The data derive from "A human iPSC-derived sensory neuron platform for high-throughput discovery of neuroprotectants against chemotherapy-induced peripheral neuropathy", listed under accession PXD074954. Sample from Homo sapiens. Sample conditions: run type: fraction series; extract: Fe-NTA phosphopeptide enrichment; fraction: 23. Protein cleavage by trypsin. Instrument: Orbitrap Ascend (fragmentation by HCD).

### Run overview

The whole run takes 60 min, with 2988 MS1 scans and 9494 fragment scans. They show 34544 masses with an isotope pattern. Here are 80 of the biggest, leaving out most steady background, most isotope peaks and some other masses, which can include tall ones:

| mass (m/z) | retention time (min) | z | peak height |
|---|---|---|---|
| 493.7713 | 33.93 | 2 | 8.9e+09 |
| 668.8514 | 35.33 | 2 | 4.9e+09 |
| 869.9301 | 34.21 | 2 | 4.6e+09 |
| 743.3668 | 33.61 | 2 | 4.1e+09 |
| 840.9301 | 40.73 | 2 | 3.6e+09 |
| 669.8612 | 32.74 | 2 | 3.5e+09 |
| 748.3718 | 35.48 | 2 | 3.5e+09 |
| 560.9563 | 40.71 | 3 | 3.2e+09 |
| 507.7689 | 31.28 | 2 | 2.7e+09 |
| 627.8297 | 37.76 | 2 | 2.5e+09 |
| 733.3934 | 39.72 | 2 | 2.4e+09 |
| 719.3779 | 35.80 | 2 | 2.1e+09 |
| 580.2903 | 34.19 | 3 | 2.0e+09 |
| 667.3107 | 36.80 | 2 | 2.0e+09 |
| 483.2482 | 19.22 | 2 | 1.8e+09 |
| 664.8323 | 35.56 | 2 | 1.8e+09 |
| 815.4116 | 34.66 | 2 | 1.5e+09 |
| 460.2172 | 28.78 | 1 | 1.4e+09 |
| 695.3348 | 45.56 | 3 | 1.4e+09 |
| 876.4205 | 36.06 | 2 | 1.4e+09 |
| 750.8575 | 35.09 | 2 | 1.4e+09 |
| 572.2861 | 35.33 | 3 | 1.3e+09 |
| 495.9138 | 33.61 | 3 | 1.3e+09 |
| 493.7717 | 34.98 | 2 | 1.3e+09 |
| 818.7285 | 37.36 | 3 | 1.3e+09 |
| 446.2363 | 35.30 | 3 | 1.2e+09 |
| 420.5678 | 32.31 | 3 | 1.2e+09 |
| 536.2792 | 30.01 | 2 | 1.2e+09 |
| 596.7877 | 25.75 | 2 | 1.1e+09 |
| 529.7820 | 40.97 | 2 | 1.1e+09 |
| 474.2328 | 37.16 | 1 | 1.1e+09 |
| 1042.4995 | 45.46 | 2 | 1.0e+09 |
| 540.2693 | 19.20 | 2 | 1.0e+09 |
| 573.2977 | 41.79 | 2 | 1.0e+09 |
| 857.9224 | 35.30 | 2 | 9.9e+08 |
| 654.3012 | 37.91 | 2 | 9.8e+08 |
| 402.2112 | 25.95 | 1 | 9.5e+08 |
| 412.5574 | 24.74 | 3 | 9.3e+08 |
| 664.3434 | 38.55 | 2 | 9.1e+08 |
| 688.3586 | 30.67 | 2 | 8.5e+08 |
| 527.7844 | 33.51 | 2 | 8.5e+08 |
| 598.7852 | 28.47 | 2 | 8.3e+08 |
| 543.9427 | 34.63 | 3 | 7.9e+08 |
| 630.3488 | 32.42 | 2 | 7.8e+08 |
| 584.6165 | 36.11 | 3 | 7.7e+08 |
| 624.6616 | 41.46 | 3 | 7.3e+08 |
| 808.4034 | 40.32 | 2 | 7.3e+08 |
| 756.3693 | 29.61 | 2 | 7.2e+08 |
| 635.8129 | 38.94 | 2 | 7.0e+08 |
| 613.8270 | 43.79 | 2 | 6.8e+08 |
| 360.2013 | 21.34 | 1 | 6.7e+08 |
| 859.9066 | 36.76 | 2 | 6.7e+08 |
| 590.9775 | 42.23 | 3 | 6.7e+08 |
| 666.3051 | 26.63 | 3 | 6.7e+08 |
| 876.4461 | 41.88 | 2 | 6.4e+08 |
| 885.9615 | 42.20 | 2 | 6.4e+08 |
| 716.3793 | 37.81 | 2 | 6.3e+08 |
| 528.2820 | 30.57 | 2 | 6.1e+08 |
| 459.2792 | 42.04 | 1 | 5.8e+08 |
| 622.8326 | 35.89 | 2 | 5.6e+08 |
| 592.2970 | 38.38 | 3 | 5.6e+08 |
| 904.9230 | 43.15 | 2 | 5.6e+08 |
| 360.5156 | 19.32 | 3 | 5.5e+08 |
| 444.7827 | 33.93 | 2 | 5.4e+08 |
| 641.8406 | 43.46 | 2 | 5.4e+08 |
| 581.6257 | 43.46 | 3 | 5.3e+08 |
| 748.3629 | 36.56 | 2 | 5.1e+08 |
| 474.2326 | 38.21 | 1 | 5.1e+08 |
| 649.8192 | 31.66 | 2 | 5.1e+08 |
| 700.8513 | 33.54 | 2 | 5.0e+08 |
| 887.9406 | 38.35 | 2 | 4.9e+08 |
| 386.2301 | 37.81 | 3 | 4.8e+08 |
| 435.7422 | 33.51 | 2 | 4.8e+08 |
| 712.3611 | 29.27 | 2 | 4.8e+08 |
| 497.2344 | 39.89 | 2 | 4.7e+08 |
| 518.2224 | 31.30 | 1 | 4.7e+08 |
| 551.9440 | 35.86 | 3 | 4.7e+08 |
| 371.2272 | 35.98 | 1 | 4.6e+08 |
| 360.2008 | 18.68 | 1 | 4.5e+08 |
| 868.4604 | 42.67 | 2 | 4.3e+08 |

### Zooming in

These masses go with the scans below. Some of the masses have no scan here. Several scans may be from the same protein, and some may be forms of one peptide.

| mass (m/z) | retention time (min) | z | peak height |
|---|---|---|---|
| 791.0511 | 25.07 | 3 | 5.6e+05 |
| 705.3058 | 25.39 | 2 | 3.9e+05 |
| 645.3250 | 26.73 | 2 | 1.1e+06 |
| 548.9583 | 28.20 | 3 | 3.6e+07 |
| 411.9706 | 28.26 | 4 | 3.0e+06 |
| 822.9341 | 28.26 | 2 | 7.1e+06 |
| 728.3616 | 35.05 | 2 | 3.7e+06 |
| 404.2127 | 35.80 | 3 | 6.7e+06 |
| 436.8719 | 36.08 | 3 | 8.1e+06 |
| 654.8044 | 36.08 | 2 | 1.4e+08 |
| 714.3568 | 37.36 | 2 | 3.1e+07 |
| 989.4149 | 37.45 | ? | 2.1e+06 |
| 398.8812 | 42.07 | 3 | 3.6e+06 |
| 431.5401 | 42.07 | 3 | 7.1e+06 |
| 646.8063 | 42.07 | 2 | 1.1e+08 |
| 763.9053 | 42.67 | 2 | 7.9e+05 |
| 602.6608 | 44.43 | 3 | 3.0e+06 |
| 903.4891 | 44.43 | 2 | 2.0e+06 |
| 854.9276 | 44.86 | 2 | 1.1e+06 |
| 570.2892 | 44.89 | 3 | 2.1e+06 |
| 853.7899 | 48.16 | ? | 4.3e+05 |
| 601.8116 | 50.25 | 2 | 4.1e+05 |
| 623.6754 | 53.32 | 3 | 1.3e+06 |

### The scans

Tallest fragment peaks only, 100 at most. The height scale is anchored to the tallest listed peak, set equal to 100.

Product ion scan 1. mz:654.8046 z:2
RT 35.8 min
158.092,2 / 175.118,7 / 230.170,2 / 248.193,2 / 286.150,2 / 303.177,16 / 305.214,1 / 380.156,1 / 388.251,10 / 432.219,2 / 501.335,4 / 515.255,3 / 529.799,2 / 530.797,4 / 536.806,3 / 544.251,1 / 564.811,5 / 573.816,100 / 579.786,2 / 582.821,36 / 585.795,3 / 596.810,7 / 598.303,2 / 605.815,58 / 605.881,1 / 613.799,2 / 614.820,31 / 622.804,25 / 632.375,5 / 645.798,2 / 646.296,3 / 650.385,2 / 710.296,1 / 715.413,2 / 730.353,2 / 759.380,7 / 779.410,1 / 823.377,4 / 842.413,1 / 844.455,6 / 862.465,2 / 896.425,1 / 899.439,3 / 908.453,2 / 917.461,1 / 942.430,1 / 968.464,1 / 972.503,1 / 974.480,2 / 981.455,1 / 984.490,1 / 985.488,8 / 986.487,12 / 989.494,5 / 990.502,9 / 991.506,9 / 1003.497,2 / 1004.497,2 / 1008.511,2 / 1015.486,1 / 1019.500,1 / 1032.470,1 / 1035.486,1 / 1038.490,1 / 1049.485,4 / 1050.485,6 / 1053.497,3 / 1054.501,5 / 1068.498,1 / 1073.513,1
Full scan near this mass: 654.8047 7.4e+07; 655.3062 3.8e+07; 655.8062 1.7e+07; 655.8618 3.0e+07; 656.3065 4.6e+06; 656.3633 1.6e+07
Call: (+304.21)-T(+79.97)LMM(+15.99)EQR, very strong
Fragment matches: parent-H3PO4^2 = 605.815, parent-CH4SO^2 = 622.804, y2 = 303.177, y6-CH4SO = 759.380, y1 = 175.118, b3-H3PO4 = 632.375, b2-H3PO4 = 501.335, y6 = 823.377, parent-NH3^2 = 646.296, y4-CH4SO = 515.255, y2-NH3 = 286.150, y3 = 432.219, parent-H2O^2 = 645.798, b5-H3PO4 = 908.453, y1-NH3 = 158.092, b3 = 730.353, tag ion = 305.214, b5-CH4SO = 942.430, y5 = 710.296, b4-H3PO4 = 779.410

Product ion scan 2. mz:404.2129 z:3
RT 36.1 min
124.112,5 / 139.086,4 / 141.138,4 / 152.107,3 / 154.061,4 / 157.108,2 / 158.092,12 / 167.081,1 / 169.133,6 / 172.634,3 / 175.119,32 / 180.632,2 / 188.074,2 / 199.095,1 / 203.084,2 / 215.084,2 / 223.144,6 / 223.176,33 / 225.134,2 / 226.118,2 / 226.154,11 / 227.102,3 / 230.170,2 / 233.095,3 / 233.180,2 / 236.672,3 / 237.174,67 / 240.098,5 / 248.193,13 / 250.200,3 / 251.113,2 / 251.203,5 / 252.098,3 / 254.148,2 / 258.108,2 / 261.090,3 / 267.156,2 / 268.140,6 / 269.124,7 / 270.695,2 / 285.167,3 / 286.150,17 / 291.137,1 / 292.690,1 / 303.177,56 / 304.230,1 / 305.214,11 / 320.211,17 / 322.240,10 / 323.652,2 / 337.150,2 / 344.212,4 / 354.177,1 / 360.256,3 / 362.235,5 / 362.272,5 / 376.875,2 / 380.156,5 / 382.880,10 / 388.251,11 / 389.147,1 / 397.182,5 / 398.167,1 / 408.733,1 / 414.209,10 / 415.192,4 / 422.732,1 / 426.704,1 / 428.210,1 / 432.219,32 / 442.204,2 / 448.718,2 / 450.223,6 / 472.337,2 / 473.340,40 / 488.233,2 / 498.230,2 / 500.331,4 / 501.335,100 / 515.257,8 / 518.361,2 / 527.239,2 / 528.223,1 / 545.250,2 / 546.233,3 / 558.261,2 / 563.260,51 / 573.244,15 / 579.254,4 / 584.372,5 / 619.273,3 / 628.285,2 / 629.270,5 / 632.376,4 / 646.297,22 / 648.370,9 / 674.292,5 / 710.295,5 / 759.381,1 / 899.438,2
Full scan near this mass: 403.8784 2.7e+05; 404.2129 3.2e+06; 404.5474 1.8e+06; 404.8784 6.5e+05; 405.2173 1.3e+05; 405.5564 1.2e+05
Against scan 1, the neutral mass is about 97.98 Da lighter. The peaks in common include that scan's y1, y2, y3 and y5.
Call: (+304.21)-T(-18.01)LM(+15.99)MEQR, strong
Fragment matches: b2 = 501.335, y2 = 303.177, y4 = 563.260, a2 = 473.340, y1 = 175.119, y3 = 432.219, y5-CH4SO = 646.297, y2-NH3 = 286.150, y1-NH3 = 158.092, b1 = 388.251, tag ion = 305.214, y3-H2O = 414.209, parent-CH4SO^3 = 382.880, b3 = 648.370, b3-CH4SO = 584.372, y5 = 710.295, int. EQ-H2O = 240.098, y3-NH3 = 415.192, y2-H2O = 285.167, a1 = 360.256, y4-NH3 = 546.233, int. ME-CO = 233.095, int. ME = 261.090, y4-H2O = 545.250, y1-H2O = 157.108, int. EQ = 258.108, int. MEQ = 389.147, y6-CH4SO = 759.381

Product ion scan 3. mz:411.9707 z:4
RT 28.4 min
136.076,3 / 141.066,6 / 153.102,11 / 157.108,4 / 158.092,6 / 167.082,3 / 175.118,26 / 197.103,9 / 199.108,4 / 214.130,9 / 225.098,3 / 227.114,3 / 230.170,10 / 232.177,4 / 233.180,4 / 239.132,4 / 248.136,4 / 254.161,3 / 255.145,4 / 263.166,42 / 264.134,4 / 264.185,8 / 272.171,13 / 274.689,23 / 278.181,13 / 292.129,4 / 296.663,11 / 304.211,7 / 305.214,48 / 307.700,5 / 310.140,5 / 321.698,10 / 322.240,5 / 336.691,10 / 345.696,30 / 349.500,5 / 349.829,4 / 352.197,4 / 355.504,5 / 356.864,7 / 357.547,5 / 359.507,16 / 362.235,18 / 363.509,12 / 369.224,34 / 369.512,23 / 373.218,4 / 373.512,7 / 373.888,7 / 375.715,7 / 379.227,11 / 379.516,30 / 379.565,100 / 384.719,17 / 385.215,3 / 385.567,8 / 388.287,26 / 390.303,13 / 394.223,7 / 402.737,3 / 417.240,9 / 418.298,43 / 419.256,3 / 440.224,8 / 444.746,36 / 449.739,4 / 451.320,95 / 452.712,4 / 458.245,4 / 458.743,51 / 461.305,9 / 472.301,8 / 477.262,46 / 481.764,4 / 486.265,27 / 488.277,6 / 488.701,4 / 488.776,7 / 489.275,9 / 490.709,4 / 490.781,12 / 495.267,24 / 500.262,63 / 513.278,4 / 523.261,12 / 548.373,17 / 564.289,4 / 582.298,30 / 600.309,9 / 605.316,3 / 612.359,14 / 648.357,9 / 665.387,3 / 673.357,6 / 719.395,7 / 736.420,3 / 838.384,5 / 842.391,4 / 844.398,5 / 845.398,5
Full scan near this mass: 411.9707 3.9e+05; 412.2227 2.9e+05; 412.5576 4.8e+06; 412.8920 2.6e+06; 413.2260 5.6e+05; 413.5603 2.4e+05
Call: (+304.21)-GDGRPET(+79.97)PK(+304.21), very strong
Fragment matches: y1 = 451.320, b7-H3PO4^2 = 500.262, b6^2 = 458.743, tag ion = 305.214, b2 = 477.262, b4^2 = 345.696, y2^2 = 274.689, b1 = 362.235, y2 = 548.373, b4-H2O^2 = 336.691, int. GRPE = 440.224, b5^2 = 394.223, b4-NH3 = 673.357, b6-H2O^2 = 449.739, b5-H2O^2 = 385.215

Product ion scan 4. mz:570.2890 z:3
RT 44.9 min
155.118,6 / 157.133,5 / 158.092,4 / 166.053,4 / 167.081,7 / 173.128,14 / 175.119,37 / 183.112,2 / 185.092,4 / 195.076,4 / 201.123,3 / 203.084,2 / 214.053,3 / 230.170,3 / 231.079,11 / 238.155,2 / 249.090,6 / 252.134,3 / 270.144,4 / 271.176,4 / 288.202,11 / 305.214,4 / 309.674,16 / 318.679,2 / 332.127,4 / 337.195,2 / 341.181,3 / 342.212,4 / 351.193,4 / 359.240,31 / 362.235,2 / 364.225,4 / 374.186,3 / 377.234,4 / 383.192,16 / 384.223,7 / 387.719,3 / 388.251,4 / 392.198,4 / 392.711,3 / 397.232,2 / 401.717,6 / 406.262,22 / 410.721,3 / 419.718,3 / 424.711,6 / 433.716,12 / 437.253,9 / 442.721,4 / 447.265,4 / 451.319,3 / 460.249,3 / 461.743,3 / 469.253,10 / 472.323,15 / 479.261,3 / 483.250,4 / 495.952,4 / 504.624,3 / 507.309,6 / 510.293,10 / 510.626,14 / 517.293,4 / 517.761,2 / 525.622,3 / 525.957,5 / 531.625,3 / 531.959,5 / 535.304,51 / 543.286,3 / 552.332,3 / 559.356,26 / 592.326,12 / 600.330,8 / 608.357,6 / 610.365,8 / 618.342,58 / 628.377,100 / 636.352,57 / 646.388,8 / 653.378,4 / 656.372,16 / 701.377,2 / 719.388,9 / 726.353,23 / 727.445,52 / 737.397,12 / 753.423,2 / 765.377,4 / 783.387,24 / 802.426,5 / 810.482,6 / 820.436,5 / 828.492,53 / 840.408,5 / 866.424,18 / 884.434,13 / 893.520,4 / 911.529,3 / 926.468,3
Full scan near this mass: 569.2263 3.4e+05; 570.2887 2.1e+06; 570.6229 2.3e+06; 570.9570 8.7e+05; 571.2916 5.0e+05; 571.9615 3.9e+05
Call: (+304.21)-TETM(+15.99)TVS(+79.97)SLAIR, very strong
Fragment matches: y6-H3PO4 = 628.377, b3-H2O = 618.342, b3 = 636.352, y8-H3PO4 = 828.492, y7-H3PO4 = 727.445, b2 = 535.304, y1 = 175.119, y3 = 359.240, y5 = 559.356, b4 = 783.387, y6 = 726.353, b1 = 406.262, b5-H2O = 866.424, y4 = 472.323, int. TV-CO = 173.128, b5 = 884.434, y2 = 288.202, int. TM(+15.99)-H2O = 231.079, b4-CH4SO = 719.388, a2 = 507.309, a3 = 608.357, int. TM(+15.99) = 249.090, b5-CH4SO = 820.436, y7-H3PO4^2 = 364.225, y2-NH3 = 271.176, y3-NH3 = 342.212, b2-H2O = 517.293, y1-NH3 = 158.092, tag ion = 305.214, b4-H2O = 765.377, y8 = 926.468, int. TV = 201.123, int. TV-H2O = 183.112

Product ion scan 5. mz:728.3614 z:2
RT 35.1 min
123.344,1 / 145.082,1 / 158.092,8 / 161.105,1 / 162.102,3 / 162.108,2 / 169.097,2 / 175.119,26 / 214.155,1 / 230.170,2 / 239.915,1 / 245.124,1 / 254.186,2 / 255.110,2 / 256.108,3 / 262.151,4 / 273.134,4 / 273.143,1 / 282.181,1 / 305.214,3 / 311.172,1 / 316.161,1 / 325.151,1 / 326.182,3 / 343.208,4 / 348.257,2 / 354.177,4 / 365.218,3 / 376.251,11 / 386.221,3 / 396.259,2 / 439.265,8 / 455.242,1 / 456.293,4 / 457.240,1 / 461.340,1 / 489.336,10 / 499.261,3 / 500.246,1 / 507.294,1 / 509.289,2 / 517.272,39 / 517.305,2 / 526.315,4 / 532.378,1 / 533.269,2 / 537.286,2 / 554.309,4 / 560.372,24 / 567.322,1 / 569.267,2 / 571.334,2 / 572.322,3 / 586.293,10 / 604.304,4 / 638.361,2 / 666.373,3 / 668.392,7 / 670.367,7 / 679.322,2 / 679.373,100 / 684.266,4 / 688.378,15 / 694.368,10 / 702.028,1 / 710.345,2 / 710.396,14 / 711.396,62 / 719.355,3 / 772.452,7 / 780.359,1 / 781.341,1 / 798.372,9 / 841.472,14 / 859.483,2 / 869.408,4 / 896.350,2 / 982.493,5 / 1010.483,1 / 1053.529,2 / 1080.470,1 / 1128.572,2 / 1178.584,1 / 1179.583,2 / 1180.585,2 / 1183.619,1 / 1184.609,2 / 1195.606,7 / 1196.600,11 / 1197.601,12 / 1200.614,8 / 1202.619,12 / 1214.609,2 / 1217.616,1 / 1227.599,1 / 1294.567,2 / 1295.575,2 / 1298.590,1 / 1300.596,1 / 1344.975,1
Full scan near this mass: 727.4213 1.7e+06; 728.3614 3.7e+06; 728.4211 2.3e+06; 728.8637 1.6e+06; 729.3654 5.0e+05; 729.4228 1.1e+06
Call: (+304.21)-ALAPDS(+79.97)PSASR, very strong
Fragment matches: parent-H3PO4^2 = 679.373, y5 = 517.272, y1 = 175.119, b3 = 560.372, b6-H3PO4 = 841.472, b1 = 376.251, b2 = 489.336, y6-H3PO4 = 586.293, y8-H3PO4 = 798.372, y1-NH3 = 158.092, b5 = 772.452, y10-H3PO4 = 982.493, y6 = 684.266, y9-H3PO4 = 869.408, y2 = 262.151, parent-H2O^2 = 719.355, y5-H2O = 499.261, tag ion = 305.214, int. AP = 169.097, y8 = 896.350, a1 = 348.257, a3 = 532.378, b10-H3PO4 = 1183.619, y2-NH3 = 245.124, y10 = 1080.470, y3-NH3 = 316.161, a2 = 461.340, int. LAP = 282.181, y5-NH3 = 500.246

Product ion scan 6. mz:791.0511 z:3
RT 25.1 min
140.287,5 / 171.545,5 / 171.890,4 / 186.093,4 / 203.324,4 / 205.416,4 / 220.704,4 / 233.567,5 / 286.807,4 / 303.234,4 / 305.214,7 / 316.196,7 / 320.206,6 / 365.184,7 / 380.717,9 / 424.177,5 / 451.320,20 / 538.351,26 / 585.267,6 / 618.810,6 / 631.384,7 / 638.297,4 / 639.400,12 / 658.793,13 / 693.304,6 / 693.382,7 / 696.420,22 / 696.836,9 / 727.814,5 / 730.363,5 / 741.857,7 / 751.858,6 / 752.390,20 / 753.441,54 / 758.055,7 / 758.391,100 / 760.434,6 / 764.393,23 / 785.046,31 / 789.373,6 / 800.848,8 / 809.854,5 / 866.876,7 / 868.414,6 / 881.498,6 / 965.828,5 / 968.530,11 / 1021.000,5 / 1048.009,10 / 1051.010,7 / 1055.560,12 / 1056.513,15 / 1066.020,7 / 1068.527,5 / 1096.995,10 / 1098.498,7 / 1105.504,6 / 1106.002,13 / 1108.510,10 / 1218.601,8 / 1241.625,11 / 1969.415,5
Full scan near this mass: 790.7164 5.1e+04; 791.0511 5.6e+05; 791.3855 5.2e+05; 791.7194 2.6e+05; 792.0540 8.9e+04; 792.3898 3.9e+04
Call: (+304.21)-TRS(+79.97)EGGGTGESSQGGTSK(+304.21), weak; (+304.21)-T(+79.97)RSEGGGTGESSQGGTSK(+304.21), weak
Positional isomers that this scan does not fully resolve.
Fragment matches for the leading candidate: parent-H3PO4^3 = 758.391, y5 = 753.441, parent-H2O^3 = 785.046, y2 = 538.351, y4 = 696.420, y1 = 451.320, b10^2 = 658.793, y8 = 1055.560, y3 = 639.400, y10 = 1241.625, y7 = 968.530, b12-H3PO4^2 = 696.836, b4-H3PO4^2 = 380.717, b10-H3PO4 = 1218.601, b13-H2O^2 = 800.848, b3^2 = 365.184, tag ion = 305.214, b3-H3PO4^2 = 316.196, b3-H3PO4 = 631.384, b15^2 = 866.876, b11-H2O^2 = 693.304, b4-H3PO4 = 760.434, y6 = 881.498, y3^2 = 320.206, b9-H2O^2 = 585.267, b14-H3PO4^2 = 789.373, b16-H3PO4^2 = 868.414, b13^2 = 809.854

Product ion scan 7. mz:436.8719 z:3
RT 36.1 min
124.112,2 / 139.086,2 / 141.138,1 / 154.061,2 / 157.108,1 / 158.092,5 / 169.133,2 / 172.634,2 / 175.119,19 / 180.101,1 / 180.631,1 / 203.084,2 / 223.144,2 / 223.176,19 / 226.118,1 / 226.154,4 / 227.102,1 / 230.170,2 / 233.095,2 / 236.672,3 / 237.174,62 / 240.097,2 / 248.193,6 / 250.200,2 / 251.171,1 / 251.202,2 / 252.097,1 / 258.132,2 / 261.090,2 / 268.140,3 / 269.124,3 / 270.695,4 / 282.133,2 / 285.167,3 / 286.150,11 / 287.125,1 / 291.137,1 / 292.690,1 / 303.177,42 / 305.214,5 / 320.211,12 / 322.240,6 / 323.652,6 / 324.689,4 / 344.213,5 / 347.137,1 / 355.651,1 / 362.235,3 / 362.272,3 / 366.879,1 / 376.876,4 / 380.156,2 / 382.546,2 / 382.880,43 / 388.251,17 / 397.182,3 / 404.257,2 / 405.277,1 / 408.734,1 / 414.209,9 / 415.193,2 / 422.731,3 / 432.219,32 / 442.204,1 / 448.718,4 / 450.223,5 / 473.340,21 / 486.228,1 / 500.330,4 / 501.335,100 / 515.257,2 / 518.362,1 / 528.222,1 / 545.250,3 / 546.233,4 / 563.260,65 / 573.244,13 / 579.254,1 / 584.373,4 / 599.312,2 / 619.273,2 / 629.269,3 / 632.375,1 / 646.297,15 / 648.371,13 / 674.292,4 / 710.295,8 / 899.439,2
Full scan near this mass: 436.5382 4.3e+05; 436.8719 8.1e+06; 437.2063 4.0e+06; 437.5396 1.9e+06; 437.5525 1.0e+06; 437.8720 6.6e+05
Same neutral mass as scan 1, at another charge and at about the same time. A modification may sit on another residue here, which would move the fragments between the two sites. The peaks in common include that scan's y1, y2, y3 and y5.
Call: (+304.21)-T(+79.97)LM(+15.99)MEQR, very strong
Fragment matches: b2-H3PO4 = 501.335, y4 = 563.260, y2 = 303.177, y3 = 432.219, y1 = 175.119, y5-CH4SO = 646.297, b3-H3PO4 = 648.371, y2-NH3 = 286.150, y3-H2O = 414.209, y5 = 710.295, y5-CH4SO^2 = 323.652, y1-NH3 = 158.092, tag ion = 305.214, y4-NH3 = 546.233, y4-H2O = 545.250, y2-H2O = 285.167, y3-NH3 = 415.193, int. ME = 261.090, y4^2 = 282.133, int. ME-CO = 233.095, b2 = 599.312, y1-H2O = 157.108, y5^2 = 355.651, b1 = 486.228, y5-NH3^2 = 347.137

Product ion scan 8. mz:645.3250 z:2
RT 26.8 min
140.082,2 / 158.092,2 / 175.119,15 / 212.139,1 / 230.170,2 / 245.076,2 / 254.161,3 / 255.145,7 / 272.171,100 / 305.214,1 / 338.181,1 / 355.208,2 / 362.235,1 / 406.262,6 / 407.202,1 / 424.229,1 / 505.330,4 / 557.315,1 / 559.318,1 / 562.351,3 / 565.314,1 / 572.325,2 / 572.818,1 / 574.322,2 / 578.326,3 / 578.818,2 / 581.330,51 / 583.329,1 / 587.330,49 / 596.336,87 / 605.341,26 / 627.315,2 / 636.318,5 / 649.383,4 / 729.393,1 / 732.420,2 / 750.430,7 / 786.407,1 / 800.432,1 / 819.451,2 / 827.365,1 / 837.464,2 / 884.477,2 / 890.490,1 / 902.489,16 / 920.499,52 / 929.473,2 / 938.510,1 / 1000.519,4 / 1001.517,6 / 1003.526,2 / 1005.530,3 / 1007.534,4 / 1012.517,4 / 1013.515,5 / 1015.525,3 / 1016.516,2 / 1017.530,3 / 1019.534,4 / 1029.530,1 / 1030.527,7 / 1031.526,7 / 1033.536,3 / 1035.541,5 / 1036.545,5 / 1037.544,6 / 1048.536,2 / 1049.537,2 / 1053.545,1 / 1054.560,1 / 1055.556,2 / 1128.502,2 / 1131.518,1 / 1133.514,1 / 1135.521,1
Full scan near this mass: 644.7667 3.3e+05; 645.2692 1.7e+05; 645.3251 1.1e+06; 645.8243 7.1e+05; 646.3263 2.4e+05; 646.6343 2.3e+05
Call: (+304.21)-TVGSTST(+79.97)PR, very strong
Fragment matches: y2 = 272.171, parent-H3PO4^2 = 596.336, b7-H3PO4 = 920.499, y1 = 175.119, y2-NH3 = 255.145, b5 = 750.430, b1 = 406.262, parent-H2O^2 = 636.318, b2 = 505.330, b4 = 649.383, b3 = 562.351, y2-H2O = 254.161, b5-H2O = 732.420, y3-H3PO4 = 355.208, b6 = 837.464, y1-NH3 = 158.092, b6-H2O = 819.451, tag ion = 305.214, y8-H3PO4 = 786.407

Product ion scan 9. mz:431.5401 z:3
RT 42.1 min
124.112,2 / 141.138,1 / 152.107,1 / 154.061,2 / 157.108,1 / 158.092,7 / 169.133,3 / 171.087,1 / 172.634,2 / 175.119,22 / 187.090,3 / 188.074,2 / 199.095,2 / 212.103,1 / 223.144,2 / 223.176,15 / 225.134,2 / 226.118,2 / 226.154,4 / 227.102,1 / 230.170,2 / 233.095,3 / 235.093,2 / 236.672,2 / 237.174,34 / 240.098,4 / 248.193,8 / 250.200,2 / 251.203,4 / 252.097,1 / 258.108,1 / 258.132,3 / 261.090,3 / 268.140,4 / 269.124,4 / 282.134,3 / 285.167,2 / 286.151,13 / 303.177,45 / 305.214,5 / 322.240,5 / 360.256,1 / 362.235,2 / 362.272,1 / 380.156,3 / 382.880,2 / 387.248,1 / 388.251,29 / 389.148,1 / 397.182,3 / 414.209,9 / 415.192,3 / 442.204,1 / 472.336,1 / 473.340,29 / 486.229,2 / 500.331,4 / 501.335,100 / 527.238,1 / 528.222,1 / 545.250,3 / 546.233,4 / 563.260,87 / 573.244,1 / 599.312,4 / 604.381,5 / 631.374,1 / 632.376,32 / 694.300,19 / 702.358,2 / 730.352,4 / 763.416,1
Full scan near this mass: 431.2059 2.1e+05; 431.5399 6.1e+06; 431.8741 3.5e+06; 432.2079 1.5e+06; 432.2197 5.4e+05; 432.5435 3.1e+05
Compared with scan 7, the neutral mass is about 16.00 Da lighter. Shared peaks include that scan's b1, b2, y1, y2, y4 and y4^2. Moved by the same mass: scan 7's y5 to 694.300.
Call: (+304.21)-T(+79.97)LMMEQR, very strong
Fragment matches: b2-H3PO4 = 501.335, y4 = 563.260, y2 = 303.177, b3-H3PO4 = 632.376, y1 = 175.119, y5 = 694.300, y2-NH3 = 286.151, y3-H2O = 414.209, y1-NH3 = 158.092, tag ion = 305.214, y4-NH3 = 546.233, b2 = 599.312, b3 = 730.352, int. EQ-H2O = 240.098, int. ME-CO = 233.095, y3-NH3 = 415.192, int. ME = 261.090, y4^2 = 282.134, y4-H2O = 545.250, b1 = 486.229, y2-H2O = 285.167, a3 = 702.358, y1-H2O = 157.108, b4-H3PO4 = 763.416, int. EQ = 258.108, int. MEQ = 389.148

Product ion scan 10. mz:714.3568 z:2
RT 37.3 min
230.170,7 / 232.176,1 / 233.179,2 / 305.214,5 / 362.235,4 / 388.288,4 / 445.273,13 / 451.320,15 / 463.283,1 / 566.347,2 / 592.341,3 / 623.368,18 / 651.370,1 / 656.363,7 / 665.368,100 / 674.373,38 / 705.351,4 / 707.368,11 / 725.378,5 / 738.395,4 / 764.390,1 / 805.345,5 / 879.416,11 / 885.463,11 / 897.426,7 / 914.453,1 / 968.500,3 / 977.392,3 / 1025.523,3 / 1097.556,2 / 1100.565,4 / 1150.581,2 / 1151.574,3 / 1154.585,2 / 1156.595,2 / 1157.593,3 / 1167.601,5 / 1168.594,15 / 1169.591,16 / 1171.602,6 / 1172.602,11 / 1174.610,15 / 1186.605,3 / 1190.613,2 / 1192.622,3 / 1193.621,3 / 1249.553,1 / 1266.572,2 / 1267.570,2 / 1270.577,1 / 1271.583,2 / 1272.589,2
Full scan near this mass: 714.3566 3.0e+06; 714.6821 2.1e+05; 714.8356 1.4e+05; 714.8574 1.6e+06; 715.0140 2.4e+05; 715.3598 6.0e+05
Call: (+304.21)-GT(+79.97)FDGDK(+304.21), very strong
Fragment matches: parent-H3PO4^2 = 665.368, y3 = 623.368, y1 = 451.320, b2-H3PO4 = 445.273, b4-H3PO4 = 707.368, y5 = 885.463, b6-H3PO4 = 879.416, tag ion = 305.214, b4 = 805.345, y4 = 738.395, b1 = 362.235, parent-H2O^2 = 705.351, b3-H3PO4 = 592.341, b6 = 977.392, y6-H3PO4 = 968.500, y2 = 566.347, b5-H3PO4 = 764.390

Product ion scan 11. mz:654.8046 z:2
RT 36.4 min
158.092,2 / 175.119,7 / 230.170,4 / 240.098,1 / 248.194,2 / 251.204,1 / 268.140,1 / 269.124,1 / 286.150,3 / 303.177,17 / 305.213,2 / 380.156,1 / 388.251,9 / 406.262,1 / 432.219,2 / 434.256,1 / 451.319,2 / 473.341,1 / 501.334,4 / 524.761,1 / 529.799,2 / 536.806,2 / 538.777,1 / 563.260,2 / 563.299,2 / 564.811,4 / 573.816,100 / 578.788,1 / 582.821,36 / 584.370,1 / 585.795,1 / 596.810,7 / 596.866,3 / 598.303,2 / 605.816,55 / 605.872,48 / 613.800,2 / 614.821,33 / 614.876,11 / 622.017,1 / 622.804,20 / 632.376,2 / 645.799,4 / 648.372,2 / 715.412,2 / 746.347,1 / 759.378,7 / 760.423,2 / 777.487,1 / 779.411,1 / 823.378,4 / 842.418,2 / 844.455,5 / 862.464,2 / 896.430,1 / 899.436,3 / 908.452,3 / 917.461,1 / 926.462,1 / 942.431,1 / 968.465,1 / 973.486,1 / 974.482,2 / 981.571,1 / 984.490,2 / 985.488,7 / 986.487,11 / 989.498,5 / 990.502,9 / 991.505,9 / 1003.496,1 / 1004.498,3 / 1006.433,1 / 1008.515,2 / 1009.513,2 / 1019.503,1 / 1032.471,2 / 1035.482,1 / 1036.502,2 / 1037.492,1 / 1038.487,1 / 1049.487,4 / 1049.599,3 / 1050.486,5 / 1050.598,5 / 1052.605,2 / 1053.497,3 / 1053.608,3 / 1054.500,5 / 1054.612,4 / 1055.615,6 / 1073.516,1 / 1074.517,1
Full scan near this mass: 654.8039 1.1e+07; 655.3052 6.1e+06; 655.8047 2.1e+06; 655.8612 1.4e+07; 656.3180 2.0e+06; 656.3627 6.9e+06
The same precursor as scan 1. A modification may sit on another residue here, which would move the fragments between the two sites. The peaks in common include that scan's y1, y2, y3 and y6.
Call: (+304.21)-T(+79.97)LM(+15.99)MEQR, very strong
Fragment matches: parent-H3PO4^2 = 605.816, parent-CH4SO^2 = 622.804, y2 = 303.177, y1 = 175.119, y6-CH4SO = 759.378, b2-H3PO4 = 501.334, y6 = 823.378, parent-H2O^2 = 645.799, b5-H3PO4 = 908.452, y2-NH3 = 286.150, tag ion = 305.213, y4 = 563.260, b3-H3PO4 = 648.372, y1-NH3 = 158.092, b6-H3PO4 = 1036.502, y3 = 432.219, b5-CH4SO = 942.431, b4-H3PO4 = 779.411, b3 = 746.347, b5 = 1006.433

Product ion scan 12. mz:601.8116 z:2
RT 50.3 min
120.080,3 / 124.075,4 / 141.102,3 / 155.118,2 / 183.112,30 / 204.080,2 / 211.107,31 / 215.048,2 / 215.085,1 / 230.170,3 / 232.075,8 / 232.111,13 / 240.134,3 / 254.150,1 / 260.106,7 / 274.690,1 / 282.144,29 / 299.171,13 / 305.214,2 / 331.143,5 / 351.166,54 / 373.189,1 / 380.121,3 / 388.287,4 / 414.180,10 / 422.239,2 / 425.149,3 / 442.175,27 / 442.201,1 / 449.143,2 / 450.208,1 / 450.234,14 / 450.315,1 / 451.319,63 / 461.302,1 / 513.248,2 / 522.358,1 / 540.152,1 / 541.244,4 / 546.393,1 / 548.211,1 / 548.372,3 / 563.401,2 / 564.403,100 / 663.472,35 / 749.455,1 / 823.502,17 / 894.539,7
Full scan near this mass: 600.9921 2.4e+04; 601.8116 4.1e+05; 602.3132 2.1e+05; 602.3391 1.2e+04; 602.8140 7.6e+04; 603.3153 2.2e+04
Call: (+42.01)-S(+79.97)VAC(+57.02)VLK(+304.21), very strong
Fragment matches: y2 = 564.403, y1 = 451.319, y3 = 663.472, b2-H3PO4 = 211.107, b3-H3PO4 = 282.144, b4-H3PO4 = 442.175, y4 = 823.502, int. C(+57.02)V-CO = 232.111, int. AC(+57.02) = 232.075, int. C(+57.02)V = 260.106, y5 = 894.539, int. VAC(+57.02) = 331.143, b5-H3PO4 = 541.244, b3 = 380.121, tag ion = 305.214, int. AC(+57.02)-CO = 204.080, y2-H2O = 546.393, b4 = 540.152, int. C(+57.02)VL = 373.189

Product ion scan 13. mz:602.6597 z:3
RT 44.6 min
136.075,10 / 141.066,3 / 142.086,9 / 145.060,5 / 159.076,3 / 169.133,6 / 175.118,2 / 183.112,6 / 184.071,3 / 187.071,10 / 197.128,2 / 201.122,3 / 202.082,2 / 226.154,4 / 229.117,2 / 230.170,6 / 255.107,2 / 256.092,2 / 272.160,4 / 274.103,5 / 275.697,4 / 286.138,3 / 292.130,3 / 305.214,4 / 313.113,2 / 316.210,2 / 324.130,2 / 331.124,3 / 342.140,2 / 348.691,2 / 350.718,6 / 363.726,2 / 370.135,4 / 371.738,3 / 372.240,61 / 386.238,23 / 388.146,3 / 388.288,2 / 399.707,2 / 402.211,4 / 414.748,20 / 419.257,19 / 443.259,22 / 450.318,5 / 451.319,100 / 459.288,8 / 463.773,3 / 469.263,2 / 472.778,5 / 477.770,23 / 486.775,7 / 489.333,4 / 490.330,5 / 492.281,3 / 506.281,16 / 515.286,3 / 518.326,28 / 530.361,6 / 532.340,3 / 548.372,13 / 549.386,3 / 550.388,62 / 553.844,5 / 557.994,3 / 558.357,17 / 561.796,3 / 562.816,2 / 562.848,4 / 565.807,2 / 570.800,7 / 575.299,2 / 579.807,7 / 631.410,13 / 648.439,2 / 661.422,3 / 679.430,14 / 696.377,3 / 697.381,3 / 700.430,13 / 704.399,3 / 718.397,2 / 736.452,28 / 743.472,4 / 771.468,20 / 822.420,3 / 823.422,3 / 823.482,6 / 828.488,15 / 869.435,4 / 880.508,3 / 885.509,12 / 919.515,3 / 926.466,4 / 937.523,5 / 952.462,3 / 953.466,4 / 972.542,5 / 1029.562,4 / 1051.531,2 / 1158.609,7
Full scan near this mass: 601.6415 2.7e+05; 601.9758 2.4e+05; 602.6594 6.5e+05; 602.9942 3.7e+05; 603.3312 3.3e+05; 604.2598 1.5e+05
Call: (+304.21)-NVLS(+79.97)AGGSGEVK(+304.21), very strong
Fragment matches: y1 = 451.319, y2 = 550.388, b2 = 518.326, y4 = 736.452, b5-H3PO4 = 771.468, b1 = 419.257, b6-H3PO4 = 828.488, y3 = 679.430, b3 = 631.410, b4-H3PO4 = 700.430, b7-H3PO4 = 885.509, int. GE = 187.071, b10-H3PO4 = 1158.609, y5 = 823.482, int. GS = 145.060, b8-H3PO4 = 972.542, y7 = 937.523, int. SGE = 274.103, a2 = 490.330, b9-H3PO4 = 1029.562, tag ion = 305.214, b6 = 926.466, y2^2 = 275.697, int. GGS-H2O = 184.071, int. GSGE = 331.124, y3-H2O = 661.422, y6 = 880.508, int. GE-CO = 159.076, int. GEV = 286.138, int. EV-CO = 201.122, y7-H2O = 919.515, y7^2 = 469.263, int. SGE-H2O = 256.092, int. GGS = 202.082, int. EV = 229.117

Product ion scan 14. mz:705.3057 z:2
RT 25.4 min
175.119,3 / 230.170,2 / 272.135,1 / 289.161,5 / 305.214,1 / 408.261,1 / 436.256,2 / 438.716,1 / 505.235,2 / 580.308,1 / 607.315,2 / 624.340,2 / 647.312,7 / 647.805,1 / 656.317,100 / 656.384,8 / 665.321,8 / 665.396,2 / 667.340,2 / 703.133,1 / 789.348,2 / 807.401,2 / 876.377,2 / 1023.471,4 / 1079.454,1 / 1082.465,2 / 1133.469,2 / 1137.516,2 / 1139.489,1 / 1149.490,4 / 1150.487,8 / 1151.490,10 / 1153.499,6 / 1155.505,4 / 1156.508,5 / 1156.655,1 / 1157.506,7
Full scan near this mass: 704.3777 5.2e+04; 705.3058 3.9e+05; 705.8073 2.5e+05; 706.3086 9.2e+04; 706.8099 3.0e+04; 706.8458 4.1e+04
Call: (+304.21)-MSGSAS(+79.97)SENR, strong
Fragment matches: parent-H3PO4^2 = 656.317, y2 = 289.161, b8-H3PO4 = 1023.471, y1 = 175.119, b1 = 436.256, y9-H3PO4 = 876.377, y4 = 505.235, b4 = 667.340, b9-H3PO4 = 1137.516, b6-H3PO4 = 807.401, y8-H3PO4 = 789.348, b3 = 580.308, y2-NH3 = 272.135, a1 = 408.261, tag ion = 305.214

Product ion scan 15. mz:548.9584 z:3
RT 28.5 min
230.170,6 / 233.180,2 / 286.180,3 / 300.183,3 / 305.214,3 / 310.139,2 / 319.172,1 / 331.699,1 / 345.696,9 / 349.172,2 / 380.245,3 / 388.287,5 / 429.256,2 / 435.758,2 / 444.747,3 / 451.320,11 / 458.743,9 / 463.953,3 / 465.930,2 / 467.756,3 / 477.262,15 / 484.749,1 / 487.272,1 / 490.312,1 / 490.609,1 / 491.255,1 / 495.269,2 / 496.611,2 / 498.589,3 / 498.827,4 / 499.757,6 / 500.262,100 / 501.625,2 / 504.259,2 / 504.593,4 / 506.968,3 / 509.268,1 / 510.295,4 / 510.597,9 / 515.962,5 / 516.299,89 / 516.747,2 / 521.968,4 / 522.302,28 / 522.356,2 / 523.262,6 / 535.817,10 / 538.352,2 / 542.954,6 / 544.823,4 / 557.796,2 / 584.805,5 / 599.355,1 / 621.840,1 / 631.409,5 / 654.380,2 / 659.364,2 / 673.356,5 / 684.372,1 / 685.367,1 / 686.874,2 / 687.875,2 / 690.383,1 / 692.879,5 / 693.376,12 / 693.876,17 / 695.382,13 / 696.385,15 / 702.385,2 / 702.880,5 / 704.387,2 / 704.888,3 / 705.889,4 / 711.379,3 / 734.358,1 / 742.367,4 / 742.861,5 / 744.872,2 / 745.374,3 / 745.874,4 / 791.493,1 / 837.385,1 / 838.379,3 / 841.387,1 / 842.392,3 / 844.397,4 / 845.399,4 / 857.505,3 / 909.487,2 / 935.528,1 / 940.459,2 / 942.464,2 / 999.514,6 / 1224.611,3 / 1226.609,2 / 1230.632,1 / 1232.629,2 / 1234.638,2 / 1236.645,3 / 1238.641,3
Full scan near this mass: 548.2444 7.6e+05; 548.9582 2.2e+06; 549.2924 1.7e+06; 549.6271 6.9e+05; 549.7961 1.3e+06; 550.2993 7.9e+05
Same neutral mass as scan 3, in a different charge state and at about the same time. Shared peaks include scan 3's b2, b4^2, b6^2 and y1.
Call: (+304.21)-GDGRPET(+79.97)PK(+304.21), very strong
Fragment matches: b7-H3PO4^2 = 500.262, parent-H3PO4^3 = 516.299, b2 = 477.262, y1 = 451.320, y7-H3PO4^2 = 535.817, b6^2 = 458.743, b4^2 = 345.696, b7-H3PO4 = 999.514, parent-H2O^3 = 542.954, y3-H3PO4 = 631.409, y7^2 = 584.805, b4-NH3 = 673.356, tag ion = 305.214, y3-H2O = 711.379, y5-H3PO4 = 857.505, y5-H3PO4^2 = 429.256, b4 = 690.383

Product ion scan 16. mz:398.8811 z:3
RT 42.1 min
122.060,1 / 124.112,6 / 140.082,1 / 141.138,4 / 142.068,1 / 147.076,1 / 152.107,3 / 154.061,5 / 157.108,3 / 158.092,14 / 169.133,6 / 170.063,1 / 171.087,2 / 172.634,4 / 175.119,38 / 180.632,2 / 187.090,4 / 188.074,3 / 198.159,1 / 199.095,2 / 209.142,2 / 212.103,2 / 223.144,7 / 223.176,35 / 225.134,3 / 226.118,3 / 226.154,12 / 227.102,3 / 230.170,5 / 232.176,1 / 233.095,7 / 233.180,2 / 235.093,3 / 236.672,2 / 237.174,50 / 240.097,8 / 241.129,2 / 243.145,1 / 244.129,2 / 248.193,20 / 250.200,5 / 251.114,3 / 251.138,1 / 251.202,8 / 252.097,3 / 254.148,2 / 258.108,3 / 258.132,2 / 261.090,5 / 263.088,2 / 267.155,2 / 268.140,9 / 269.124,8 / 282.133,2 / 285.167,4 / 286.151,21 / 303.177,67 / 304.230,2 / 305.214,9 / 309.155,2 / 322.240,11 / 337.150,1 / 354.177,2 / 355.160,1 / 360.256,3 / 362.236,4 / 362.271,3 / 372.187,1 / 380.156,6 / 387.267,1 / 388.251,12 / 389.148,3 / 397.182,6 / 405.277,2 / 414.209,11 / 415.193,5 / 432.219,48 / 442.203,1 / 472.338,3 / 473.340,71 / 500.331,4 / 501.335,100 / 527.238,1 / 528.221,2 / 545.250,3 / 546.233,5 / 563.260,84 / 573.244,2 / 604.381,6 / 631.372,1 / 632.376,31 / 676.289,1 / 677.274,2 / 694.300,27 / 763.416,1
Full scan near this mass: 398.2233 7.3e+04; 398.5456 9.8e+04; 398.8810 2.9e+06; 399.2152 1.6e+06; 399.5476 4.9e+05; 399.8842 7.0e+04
Against scan 2, the neutral mass is about 16.00 Da lighter. Shared peaks include scan 2's b1, b2, y1, y2, y3 and y4. Moved by the same mass: scan 2's b3 to 632.376, y5 to 694.300.
Call: (+304.21)-T(-18.01)LMMEQR, strong
Fragment matches: b2 = 501.335, y4 = 563.260, a2 = 473.340, y2 = 303.177, y3 = 432.219, y1 = 175.119, b3 = 632.376, y5 = 694.300, y2-NH3 = 286.151, y1-NH3 = 158.092, b1 = 388.251, y3-H2O = 414.209, tag ion = 305.214, int. EQ-H2O = 240.097, int. ME-CO = 233.095, a3 = 604.381, y4-NH3 = 546.233, int. ME = 261.090, y3-NH3 = 415.193, y2-H2O = 285.167, y4-H2O = 545.250, int. MM-CO = 235.093, int. EQ = 258.108, a1 = 360.256, y1-H2O = 157.108, int. MEQ = 389.148, int. MM = 263.088, y4^2 = 282.133, y5-NH3 = 677.274, b4 = 763.416, y5-H2O = 676.289

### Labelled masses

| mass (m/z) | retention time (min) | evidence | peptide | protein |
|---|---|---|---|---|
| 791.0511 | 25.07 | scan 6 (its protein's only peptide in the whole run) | (+304.21)-TRS(+79.97)EGGGTGESSQGGTSK(+304.21) (site uncertain) | TUT1 (rests on one peptide) |
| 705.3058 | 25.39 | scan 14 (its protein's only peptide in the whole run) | (+304.21)-MSGSAS(+79.97)SENR | TGOLN2 (rests on one peptide) |
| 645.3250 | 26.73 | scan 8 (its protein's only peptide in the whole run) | (+304.21)-TVGSTST(+79.97)PR | PKMYT1 (rests on one peptide) |
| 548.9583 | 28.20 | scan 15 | (+304.21)-GDGRPET(+79.97)PK(+304.21) | NIPBL |
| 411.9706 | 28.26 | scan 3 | (+304.21)-GDGRPET(+79.97)PK(+304.21) | NIPBL |
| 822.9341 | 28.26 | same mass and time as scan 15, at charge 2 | (+304.21)-GDGRPET(+79.97)PK(+304.21) | NIPBL |
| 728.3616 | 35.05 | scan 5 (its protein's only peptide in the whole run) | (+304.21)-ALAPDS(+79.97)PSASR | FAM149A (rests on one peptide) |
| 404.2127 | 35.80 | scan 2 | (+304.21)-T(-18.01)LM(+15.99)MEQR | SLC12A4 (or a close relative) |
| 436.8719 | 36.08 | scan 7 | (+304.21)-T(+79.97)LM(+15.99)MEQR | SLC12A4 (or a close relative) |
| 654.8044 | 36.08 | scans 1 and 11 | (+304.21)-T(+79.97)LMM(+15.99)EQR | SLC12A4 (or a close relative) |
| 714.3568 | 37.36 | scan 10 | (+304.21)-GT(+79.97)FDGDK(+304.21) | PUM1 |
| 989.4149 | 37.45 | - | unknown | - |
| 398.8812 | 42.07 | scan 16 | (+304.21)-T(-18.01)LMMEQR | SLC12A4 (or a close relative) |
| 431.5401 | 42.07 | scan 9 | (+304.21)-T(+79.97)LMMEQR | SLC12A4 (or a close relative) |
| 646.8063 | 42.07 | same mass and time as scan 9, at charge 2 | (+304.21)-T(+79.97)LMMEQR | SLC12A4 (or a close relative) |
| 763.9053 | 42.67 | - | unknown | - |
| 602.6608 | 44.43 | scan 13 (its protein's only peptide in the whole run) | (+304.21)-NVLS(+79.97)AGGSGEVK(+304.21) | NEK1 (rests on one peptide) |
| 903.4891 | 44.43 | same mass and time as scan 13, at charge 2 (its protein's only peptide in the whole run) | (+304.21)-NVLS(+79.97)AGGSGEVK(+304.21) | NEK1 (rests on one peptide) |
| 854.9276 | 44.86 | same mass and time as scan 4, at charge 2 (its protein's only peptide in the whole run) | (+304.21)-TETM(+15.99)TVS(+79.97)SLAIR | EPB41L1 (rests on one peptide) |
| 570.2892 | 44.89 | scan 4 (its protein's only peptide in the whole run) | (+304.21)-TETM(+15.99)TVS(+79.97)SLAIR | EPB41L1 (rests on one peptide) |
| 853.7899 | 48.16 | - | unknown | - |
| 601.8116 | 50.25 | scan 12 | (+42.01)-S(+79.97)VAC(+57.02)VLK(+304.21) | PUM1 |
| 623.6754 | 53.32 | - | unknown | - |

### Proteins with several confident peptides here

- Scans 10 and 12: 2 peptides of Pumilio homolog 1 (PUM1, Q14671). These scans cover residues 2-8 and 259-265 of its 1186 residues.